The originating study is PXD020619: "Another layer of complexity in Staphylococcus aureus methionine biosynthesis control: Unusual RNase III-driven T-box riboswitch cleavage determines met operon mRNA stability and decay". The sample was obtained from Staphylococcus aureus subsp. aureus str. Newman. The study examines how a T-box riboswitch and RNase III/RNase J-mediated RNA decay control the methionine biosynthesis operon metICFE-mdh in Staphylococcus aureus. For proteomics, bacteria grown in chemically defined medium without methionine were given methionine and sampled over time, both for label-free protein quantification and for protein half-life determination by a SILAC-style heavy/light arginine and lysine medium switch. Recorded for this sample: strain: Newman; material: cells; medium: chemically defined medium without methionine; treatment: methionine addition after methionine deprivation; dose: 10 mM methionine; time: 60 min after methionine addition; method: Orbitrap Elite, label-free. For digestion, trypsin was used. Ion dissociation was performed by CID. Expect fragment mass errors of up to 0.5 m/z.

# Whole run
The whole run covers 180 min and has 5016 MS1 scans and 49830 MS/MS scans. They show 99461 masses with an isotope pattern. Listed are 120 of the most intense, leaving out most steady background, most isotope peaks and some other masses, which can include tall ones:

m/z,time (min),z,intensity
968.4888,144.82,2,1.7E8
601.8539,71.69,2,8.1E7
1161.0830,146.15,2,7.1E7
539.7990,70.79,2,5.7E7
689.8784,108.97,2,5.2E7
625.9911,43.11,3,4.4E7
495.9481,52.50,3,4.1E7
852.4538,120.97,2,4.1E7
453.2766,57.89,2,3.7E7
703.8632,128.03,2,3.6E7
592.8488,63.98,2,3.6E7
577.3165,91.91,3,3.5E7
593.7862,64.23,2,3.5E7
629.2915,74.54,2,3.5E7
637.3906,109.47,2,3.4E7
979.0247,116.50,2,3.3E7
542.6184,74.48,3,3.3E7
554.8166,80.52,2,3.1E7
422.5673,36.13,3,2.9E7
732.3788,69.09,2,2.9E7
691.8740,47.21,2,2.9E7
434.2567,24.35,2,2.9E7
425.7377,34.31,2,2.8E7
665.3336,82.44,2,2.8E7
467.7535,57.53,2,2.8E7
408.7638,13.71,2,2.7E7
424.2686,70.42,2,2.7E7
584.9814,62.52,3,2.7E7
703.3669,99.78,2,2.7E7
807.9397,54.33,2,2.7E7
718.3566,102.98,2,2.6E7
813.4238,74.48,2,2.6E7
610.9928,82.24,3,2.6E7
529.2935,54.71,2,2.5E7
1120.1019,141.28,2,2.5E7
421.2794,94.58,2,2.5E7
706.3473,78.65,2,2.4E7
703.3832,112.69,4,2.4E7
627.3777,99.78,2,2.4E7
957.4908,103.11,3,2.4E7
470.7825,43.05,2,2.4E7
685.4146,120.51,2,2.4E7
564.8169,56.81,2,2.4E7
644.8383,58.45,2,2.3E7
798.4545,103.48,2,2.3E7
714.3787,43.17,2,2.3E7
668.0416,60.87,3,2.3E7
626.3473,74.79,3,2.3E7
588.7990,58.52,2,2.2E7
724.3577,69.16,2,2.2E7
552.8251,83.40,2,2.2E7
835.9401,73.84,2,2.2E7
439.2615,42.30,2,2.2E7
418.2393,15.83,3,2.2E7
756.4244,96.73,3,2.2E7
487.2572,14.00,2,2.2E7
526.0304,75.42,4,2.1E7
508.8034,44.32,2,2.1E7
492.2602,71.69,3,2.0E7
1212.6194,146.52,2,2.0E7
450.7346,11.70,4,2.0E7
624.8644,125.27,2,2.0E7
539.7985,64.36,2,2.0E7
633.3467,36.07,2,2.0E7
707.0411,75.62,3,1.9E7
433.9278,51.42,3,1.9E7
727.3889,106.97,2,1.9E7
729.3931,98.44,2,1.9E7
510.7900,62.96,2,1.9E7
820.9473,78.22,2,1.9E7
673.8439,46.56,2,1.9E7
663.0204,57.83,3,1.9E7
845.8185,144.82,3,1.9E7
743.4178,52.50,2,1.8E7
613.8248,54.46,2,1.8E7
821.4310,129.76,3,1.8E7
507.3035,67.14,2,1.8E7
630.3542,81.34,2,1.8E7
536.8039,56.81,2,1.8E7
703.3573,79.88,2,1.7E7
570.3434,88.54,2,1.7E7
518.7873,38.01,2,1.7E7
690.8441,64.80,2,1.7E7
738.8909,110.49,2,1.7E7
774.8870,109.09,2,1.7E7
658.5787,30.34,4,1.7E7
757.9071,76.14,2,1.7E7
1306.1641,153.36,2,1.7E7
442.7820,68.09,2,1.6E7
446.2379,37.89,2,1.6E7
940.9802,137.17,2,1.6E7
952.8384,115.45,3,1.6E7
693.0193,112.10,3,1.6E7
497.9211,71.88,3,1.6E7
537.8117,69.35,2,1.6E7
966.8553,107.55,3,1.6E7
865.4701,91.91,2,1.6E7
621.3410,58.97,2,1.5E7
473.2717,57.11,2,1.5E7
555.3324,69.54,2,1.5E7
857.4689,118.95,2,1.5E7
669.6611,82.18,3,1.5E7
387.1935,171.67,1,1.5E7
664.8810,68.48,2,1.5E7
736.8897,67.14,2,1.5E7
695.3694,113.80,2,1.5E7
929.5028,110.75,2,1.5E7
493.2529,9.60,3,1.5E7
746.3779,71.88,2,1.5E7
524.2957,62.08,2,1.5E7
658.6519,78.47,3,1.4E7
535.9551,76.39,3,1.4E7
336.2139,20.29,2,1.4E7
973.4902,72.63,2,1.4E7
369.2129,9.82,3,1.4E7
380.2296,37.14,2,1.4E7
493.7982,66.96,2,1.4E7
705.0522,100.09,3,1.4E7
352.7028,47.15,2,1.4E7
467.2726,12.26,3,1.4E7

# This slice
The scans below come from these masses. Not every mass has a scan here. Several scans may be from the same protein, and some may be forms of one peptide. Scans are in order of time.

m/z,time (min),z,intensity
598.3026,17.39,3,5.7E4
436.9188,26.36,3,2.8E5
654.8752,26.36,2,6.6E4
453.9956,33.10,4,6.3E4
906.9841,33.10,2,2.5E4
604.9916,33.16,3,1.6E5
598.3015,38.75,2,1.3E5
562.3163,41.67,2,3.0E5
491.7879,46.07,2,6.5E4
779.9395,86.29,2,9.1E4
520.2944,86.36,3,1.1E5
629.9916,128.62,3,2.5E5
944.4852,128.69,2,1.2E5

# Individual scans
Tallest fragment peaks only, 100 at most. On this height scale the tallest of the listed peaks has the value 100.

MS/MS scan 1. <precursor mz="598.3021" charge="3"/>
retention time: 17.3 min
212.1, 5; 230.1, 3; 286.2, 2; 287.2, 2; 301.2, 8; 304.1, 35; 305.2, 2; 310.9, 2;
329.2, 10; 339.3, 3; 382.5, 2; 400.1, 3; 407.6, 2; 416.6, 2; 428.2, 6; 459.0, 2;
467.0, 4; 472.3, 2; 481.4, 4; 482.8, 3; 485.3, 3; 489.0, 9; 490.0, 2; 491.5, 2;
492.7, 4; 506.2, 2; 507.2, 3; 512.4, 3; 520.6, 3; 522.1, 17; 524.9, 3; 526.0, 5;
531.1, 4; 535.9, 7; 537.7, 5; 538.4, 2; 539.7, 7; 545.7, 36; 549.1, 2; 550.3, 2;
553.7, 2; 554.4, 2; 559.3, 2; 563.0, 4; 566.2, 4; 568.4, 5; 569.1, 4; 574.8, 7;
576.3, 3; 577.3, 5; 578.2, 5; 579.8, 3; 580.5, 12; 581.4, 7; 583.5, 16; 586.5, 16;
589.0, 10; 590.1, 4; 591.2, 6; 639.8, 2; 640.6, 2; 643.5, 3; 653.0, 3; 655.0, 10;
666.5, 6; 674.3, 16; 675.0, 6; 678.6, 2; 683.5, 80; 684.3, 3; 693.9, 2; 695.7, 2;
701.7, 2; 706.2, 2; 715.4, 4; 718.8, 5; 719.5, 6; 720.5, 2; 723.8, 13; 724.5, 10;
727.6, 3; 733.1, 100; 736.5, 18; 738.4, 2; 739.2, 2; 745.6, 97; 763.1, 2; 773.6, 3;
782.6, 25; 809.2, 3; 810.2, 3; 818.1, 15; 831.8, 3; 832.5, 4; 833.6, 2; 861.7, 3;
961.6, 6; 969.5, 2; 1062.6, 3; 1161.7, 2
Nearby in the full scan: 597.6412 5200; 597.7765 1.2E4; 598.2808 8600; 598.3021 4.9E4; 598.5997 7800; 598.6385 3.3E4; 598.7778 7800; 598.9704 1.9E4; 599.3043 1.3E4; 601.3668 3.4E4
Matches:
- ASAVVGTHTHIQTADER - 99%
From: Uncharacterized protein (NWMN_1197, A0A0H3K7U2)
Fragment assignments: 230.1 b3 | 304.1 y2 | 329.2 b4 | 428.2 b5 | 489.0 y13+++ | 522.1 y14+++ | 545.7 y15+++ | 586.5 b7 | 591.2 y5 | 655.0 y11++ | 674.3 y12-H2O++ | 683.5 y12++ | 719.5 y6 | 720.5 y6 isotope | 733.1 y13++ | 736.5 b15-H2O++ | 745.6 b15++ | 782.6 y14++ | 818.1 y15++ | 832.5 y7 | 833.6 y7 isotope | 961.6 b10 | 969.5 y8

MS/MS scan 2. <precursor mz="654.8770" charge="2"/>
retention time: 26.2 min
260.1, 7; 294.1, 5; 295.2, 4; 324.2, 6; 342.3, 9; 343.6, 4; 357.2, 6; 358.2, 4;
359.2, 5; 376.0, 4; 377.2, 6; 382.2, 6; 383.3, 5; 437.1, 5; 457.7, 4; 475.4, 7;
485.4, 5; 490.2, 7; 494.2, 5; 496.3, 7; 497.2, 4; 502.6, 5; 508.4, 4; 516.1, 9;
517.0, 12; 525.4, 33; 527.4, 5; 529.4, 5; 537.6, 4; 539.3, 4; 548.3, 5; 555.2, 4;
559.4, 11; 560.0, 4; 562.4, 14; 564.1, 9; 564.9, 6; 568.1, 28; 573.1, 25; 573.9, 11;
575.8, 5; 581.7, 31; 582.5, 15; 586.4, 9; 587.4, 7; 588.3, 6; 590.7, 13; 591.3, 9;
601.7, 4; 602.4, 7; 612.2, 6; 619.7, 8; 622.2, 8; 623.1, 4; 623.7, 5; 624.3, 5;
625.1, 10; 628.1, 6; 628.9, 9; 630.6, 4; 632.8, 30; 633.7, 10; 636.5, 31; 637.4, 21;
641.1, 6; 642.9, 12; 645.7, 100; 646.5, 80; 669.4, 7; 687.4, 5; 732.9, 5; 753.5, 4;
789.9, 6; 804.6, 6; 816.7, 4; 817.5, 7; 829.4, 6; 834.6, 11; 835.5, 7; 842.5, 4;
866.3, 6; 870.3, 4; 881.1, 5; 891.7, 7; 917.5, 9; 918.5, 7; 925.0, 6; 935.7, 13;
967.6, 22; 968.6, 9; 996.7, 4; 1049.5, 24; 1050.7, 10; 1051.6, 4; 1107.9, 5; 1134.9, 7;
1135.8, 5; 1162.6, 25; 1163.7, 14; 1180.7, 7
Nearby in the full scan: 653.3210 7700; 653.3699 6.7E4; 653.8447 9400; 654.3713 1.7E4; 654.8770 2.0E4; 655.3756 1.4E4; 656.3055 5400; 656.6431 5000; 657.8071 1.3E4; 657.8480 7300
Matches:
- GKRPFTFTNLK - 99%
From: Urease accessory protein UreG (ureG, A6QJD3)
Fragment assignments: 260.1 y2 | 342.3 b3 | 357.2 y3-NH3 | 475.4 y4 | 525.4 b9++ | 562.4 y9++ | 581.7 b10++ | 586.4 b5 | 645.7 prec-H2O++ | 669.4 b6-H2O | 687.4 b6 | 817.5 b7-NH3 | 834.6 b7 | 835.5 b7 isotope | 917.5 b8-H2O | 935.7 b8 | 967.6 y8 | 968.6 y8 isotope | 1049.5 b9 | 1050.7 b9 isotope | 1162.6 b10 | 1163.7 b10 isotope

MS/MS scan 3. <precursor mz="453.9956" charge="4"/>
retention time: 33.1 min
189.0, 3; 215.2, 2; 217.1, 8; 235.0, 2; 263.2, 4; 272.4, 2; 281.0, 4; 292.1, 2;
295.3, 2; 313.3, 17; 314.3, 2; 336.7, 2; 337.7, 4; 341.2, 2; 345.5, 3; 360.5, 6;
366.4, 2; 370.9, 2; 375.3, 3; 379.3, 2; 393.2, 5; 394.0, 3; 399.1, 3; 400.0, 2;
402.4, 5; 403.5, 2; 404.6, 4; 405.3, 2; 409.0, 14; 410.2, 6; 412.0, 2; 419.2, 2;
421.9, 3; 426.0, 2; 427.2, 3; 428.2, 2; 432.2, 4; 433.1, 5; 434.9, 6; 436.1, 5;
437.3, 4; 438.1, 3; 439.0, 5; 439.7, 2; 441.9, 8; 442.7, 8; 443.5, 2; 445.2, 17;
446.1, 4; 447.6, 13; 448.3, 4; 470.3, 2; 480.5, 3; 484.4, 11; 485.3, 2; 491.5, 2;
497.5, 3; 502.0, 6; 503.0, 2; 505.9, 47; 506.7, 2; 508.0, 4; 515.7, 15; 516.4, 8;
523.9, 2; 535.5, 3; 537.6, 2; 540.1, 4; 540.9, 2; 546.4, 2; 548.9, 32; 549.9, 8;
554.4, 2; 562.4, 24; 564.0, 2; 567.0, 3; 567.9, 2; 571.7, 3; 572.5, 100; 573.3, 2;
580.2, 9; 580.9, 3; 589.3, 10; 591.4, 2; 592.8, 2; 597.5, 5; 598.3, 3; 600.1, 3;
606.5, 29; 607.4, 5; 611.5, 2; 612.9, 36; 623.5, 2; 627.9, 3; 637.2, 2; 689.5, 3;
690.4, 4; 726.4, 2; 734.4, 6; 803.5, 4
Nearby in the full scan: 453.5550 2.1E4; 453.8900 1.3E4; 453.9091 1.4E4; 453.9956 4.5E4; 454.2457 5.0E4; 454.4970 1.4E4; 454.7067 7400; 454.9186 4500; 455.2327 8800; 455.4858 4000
Matches:
- YKPTVTIVNAENAAHGK - 98%
From: Uncharacterized protein (NWMN_1197, A0A0H3K7U2)
Fragment assignments: 409.0 y12+++ | 441.9 y13+++ | 447.6 y9-H2O++ or y9-NH3++ | 505.9 y10++ | 562.4 y11++ | 580.2 y6-NH3 | 589.3 b5 | 612.9 y12++ | 690.4 b6 | 803.5 b7

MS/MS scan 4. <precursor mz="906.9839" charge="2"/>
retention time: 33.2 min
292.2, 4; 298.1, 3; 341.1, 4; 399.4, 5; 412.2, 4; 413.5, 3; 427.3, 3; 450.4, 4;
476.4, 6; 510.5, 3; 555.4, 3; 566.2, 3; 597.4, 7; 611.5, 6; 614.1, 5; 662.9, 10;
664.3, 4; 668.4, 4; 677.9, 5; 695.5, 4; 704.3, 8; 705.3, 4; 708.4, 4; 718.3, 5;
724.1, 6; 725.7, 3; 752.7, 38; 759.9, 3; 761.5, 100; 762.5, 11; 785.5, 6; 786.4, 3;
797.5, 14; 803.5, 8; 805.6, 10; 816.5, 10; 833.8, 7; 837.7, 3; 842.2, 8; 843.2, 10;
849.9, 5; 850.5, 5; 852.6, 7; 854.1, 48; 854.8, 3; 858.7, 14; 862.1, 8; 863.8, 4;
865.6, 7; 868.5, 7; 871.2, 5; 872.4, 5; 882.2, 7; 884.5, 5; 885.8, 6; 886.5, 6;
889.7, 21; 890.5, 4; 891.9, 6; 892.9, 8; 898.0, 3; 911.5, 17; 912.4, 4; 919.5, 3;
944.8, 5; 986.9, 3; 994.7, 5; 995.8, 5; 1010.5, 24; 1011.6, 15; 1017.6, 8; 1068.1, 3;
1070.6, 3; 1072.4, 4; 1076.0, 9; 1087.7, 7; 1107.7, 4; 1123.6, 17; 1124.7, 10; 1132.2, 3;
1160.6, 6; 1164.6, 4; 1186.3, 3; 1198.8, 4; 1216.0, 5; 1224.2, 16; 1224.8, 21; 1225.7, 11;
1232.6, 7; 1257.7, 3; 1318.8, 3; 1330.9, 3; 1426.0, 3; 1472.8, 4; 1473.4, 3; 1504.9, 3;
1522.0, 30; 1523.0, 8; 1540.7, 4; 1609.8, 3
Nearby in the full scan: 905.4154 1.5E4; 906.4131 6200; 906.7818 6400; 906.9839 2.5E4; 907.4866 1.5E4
Matches:
- YKPTVTIVNAENAAHGK - 99%
From: Uncharacterized protein (NWMN_1197, A0A0H3K7U2)
Fragment assignments: 292.2 b2 | 341.1 y3 | 412.2 y4 | 597.4 y6 | 708.4 y7-H2O | 752.7 y15-H2O++ | 761.5 y15++ | 785.5 b7-H2O | 797.5 y8 | 803.5 b7 | 805.6 b15++ | 816.5 y16-H2O++ | 911.5 y9 | 912.4 y9 isotope | 1010.5 y10 | 1011.6 y10 isotope | 1087.7 b10 | 1123.6 y11 | 1124.7 y11 isotope | 1198.8 b11-H2O | 1224.8 y12 | 1225.7 y12 isotope | 1330.9 b12 | 1472.8 b14 | 1504.9 y15-NH3 | 1522.0 y15 | 1523.0 y15 isotope | 1609.8 b15

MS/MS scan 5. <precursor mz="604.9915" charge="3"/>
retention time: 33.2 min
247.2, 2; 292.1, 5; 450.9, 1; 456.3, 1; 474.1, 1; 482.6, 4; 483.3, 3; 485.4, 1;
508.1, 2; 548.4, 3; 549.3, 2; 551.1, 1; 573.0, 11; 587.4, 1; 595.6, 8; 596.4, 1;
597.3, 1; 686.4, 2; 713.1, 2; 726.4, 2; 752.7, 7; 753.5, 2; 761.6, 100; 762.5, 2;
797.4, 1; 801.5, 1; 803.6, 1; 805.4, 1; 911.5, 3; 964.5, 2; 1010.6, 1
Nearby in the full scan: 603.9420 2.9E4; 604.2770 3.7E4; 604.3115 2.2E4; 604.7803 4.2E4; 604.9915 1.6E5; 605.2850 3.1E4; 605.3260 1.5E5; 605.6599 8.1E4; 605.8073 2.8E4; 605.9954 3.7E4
Same neutral mass as scan 4, in a different charge state and at about the same time. Recurring here: that scan's b2, y8, y9, y10 and y15++.
Matches:
- YKPTVTIVNAENAAHGK - 99%
From: Uncharacterized protein (NWMN_1197, A0A0H3K7U2)
Fragment assignments: 292.1 b2 | 483.3 y5 | 508.1 y15+++ | 752.7 y15-H2O++ | 761.6 y15++ | 797.4 y8 | 911.5 y9 | 1010.6 y10

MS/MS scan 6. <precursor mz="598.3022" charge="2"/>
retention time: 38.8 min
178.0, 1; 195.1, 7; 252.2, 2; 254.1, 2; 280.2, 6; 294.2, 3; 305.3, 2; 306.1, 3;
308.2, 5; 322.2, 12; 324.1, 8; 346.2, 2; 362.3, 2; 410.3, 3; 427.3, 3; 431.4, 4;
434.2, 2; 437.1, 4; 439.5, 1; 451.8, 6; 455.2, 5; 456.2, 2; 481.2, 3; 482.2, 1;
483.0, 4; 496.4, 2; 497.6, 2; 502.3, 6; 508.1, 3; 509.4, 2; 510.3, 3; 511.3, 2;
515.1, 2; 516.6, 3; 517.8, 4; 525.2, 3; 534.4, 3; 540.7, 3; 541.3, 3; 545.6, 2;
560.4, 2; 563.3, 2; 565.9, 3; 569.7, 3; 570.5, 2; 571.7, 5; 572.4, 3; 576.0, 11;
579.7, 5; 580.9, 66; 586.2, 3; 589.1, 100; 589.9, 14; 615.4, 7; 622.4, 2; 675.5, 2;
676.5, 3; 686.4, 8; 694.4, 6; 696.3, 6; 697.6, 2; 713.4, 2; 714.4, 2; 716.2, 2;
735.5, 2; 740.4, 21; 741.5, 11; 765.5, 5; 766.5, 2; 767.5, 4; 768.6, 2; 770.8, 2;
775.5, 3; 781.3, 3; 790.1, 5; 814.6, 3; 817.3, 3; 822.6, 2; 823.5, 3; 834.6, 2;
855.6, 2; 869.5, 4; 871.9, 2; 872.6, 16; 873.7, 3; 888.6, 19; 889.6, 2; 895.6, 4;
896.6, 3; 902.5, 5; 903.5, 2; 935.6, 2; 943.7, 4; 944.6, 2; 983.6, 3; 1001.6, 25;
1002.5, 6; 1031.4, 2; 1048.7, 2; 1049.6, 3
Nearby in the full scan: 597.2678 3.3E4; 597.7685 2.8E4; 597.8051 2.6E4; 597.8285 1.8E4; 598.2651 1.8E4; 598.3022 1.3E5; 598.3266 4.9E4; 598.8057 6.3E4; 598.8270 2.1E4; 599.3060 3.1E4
Matches:
- GHEWALAHFK - 99%
From: Isochorismatase family protein (NWMN_1856, A0A0H3K9A7)
Fragment assignments: 195.1 b2 | 294.2 y2 | 306.1 b3-H2O | 324.1 b3 | 431.4 y3 | 502.3 y4 | 510.3 b4 | 589.1 prec-H2O++ | 615.4 y5 | 686.4 y6 | 694.4 b6 | 765.5 b7 | 766.5 b7 isotope | 872.6 y7 | 873.7 y7 isotope | 902.5 b8 | 903.5 b8 isotope | 983.6 y8-H2O | 1001.6 y8 | 1002.5 y8 isotope | 1049.6 b9

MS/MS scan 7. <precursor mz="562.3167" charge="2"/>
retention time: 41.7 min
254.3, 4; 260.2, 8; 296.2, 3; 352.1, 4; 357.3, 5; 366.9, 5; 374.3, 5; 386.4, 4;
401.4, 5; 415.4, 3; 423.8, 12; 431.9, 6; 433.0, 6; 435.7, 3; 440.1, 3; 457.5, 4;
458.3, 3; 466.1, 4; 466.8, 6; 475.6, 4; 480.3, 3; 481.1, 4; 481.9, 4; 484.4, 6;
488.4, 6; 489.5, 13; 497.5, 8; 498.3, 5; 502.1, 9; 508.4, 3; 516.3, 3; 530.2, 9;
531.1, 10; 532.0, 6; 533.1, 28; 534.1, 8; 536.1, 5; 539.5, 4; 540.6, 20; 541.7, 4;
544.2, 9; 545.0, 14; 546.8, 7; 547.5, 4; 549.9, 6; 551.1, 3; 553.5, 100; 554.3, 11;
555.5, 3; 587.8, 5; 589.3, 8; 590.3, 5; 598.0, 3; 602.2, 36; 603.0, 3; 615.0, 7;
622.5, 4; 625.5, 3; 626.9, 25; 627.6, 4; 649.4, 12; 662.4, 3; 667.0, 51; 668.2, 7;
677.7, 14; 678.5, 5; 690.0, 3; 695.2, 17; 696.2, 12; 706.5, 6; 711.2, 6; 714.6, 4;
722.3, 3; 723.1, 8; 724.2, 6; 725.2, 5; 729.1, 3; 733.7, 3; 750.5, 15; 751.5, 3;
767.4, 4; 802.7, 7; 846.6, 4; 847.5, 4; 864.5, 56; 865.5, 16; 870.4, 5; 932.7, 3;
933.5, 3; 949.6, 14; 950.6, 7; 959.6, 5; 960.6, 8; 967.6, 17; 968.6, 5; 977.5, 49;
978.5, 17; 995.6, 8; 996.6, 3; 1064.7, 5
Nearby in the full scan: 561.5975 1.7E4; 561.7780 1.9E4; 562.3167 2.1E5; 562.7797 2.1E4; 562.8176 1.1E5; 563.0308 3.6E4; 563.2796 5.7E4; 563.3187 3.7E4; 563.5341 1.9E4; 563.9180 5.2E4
Relative to scan 2, this peptide measures about 185.12 Da lighter. Recurring here: scan 2's y2 and y8. Shifted by that mass, divided by the ion's charge: that scan's b7 to 649.4 (b5 here), b8 to 750.5 (b6 here), b9 to 864.5 (b7 here), b10 to 977.5 (b8 here), b10++ to 489.5 (b8++ here).
Matches:
- RPFTFTNLK - 99%
From: Urease accessory protein UreG (ureG, A6QJD3)
Fragment assignments: 254.3 b2 | 260.2 y2 | 374.3 y3 | 489.5 b8++ | 553.5 prec-H2O++ | 622.5 y5 | 649.4 b5 | 750.5 b6 | 751.5 b6 isotope | 847.5 b7-NH3 | 864.5 b7 | 865.5 b7 isotope | 870.4 y7 | 949.6 y8-H2O or a8 | 960.6 b8-NH3 | 967.6 y8 | 968.6 y8 isotope | 977.5 b8 | 978.5 b8 isotope

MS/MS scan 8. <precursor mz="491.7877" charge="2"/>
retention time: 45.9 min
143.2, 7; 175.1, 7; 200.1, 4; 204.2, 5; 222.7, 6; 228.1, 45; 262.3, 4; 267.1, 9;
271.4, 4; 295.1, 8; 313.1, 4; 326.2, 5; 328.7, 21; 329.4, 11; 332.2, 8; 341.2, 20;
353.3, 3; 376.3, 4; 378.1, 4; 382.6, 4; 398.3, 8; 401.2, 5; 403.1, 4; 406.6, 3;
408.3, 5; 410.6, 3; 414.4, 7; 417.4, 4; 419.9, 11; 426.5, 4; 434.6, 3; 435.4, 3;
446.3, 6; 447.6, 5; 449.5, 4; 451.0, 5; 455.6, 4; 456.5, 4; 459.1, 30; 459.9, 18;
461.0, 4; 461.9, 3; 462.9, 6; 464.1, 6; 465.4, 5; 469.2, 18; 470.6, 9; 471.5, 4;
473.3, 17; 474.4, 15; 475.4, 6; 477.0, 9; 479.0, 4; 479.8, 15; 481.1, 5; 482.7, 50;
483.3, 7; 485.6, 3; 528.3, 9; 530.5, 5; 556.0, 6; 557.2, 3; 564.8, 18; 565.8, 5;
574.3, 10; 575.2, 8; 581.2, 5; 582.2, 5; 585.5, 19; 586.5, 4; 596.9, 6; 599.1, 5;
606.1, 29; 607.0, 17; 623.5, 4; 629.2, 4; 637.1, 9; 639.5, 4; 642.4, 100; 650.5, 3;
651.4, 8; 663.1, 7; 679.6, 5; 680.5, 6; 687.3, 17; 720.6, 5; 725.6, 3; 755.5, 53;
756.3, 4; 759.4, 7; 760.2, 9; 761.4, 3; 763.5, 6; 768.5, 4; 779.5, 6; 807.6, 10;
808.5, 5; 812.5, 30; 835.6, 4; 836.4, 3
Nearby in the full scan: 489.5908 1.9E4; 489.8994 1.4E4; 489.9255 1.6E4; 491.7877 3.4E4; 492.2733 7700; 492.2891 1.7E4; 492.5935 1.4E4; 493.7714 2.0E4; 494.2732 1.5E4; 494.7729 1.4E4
Matches:
- (cam)-IGIGGPVGAGK - 75%
From: Urease accessory protein UreG (ureG, A6QJD3), if the peptide is right
Fragment assignments: 143.2 a1 | 200.1 a2 | 204.2 y2 | 228.1 b2 | 332.2 y4 | 341.2 b3 | 398.3 b4 | 482.7 prec-H2O++ | 528.3 y6 | 585.5 y7 | 586.5 y7 isotope | 642.4 y8 | 651.4 b7 | 755.5 y9 | 756.3 y9 isotope | 779.5 b9 | 812.5 y10

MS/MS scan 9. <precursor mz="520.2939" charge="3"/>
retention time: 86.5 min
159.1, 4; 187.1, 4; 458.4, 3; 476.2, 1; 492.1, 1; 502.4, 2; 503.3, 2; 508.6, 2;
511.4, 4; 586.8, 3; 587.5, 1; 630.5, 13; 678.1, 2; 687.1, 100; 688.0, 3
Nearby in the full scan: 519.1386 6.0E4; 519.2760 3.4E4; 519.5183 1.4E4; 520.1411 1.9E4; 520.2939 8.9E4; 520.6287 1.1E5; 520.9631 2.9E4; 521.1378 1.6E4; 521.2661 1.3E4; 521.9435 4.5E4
Matches:
- SVLSGVVIDLDKEGK - 90%
From: Uncharacterized protein (NWMN_1197, A0A0H3K7U2)
Fragment assignments: 159.1 a2 | 458.4 y13+++ | 586.8 y11++ | 630.5 y12++ | 687.1 y13++

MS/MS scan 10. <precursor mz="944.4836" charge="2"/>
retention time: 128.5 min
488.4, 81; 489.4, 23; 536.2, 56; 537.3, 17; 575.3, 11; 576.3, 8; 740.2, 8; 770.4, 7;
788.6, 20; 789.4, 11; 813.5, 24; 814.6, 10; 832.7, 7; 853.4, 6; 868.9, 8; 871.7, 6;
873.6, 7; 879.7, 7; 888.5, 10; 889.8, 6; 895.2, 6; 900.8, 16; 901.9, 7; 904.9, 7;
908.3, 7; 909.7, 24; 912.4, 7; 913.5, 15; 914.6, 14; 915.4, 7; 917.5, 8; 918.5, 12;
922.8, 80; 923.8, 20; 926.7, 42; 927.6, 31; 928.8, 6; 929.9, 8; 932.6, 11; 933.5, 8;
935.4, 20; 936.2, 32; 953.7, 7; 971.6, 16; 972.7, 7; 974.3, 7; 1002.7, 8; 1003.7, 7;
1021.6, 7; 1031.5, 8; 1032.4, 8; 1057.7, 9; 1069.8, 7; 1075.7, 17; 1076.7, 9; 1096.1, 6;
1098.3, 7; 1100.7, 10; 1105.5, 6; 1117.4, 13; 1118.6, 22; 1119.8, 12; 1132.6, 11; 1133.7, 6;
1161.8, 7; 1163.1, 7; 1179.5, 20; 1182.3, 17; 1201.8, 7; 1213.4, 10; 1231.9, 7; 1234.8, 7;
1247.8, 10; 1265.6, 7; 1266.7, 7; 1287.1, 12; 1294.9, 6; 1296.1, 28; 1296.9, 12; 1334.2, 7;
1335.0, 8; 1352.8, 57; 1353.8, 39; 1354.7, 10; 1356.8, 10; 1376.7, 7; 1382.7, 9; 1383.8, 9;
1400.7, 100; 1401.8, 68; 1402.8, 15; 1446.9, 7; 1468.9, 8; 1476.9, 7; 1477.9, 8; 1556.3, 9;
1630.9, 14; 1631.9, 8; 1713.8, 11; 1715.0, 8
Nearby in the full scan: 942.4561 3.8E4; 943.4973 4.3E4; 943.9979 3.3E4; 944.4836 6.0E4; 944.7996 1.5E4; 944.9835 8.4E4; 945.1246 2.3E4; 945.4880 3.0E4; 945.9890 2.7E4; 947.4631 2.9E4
Matches:
- TRYDSFFGTPLDSLLR - 99%
From: Isochorismatase family protein (NWMN_1856, A0A0H3K9A7)
Fragment assignments: 488.4 y4 | 489.4 y4 isotope | 536.2 b4 | 537.3 b4 isotope | 770.4 b6 | 813.5 y7 | 814.6 y7 isotope | 914.6 y8 | 917.5 b7 | 935.4 prec-H2O++ | 953.7 y9-H2O | 971.6 y9 | 972.7 y9 isotope | 1100.7 y10-H2O | 1118.6 y10 | 1119.8 y10 isotope | 1265.6 y11 | 1266.7 y11 isotope | 1352.8 y12 | 1353.8 y12 isotope | 1382.7 b12-H2O | 1400.7 b12 | 1401.8 b12 isotope | 1630.9 y14 | 1631.9 y14 isotope | 1713.8 b15 | 1715.0 b15 isotope

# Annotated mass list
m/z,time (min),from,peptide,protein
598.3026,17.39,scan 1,ASAVVGTHTHIQTADER,Uncharacterized protein (A0A0H3K7U2)
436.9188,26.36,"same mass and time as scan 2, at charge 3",GKRPFTFTNLK,ureG
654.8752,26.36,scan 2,GKRPFTFTNLK,ureG
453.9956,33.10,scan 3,YKPTVTIVNAENAAHGK,Uncharacterized protein (A0A0H3K7U2)
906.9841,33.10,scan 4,YKPTVTIVNAENAAHGK,Uncharacterized protein (A0A0H3K7U2)
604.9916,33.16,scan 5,YKPTVTIVNAENAAHGK,Uncharacterized protein (A0A0H3K7U2)
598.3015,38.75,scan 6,GHEWALAHFK,Isochorismatase family protein (A0A0H3K9A7)
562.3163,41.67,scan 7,RPFTFTNLK,ureG
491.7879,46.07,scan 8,(cam)-IGIGGPVGAGK (uncertain),"ureG, if the peptide is right"
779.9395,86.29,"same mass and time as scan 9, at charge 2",SVLSGVVIDLDKEGK,Uncharacterized protein (A0A0H3K7U2)
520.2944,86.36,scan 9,SVLSGVVIDLDKEGK,Uncharacterized protein (A0A0H3K7U2)
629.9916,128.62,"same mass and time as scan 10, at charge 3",TRYDSFFGTPLDSLLR,Isochorismatase family protein (A0A0H3K9A7)
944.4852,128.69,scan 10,TRYDSFFGTPLDSLLR,Isochorismatase family protein (A0A0H3K9A7)

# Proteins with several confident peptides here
- Scans 1, 3, 4, 5 and 9: 3 peptides of Uncharacterized protein (NWMN_1197, A0A0H3K7U2). These scans cover residues 29-45, 168-184 and 233-247 of its 265 residues.
- Scans 2 and 7: 2 peptides of Urease accessory protein UreG (ureG, A6QJD3). These scans cover residues 172-182 of its 204 residues. Scan 8 may belong here too.
- Scans 6 and 10: 2 peptides of Isochorismatase family protein (NWMN_1856, A0A0H3K9A7). These scans cover residues 105-120 and 166-175 of its 186 residues.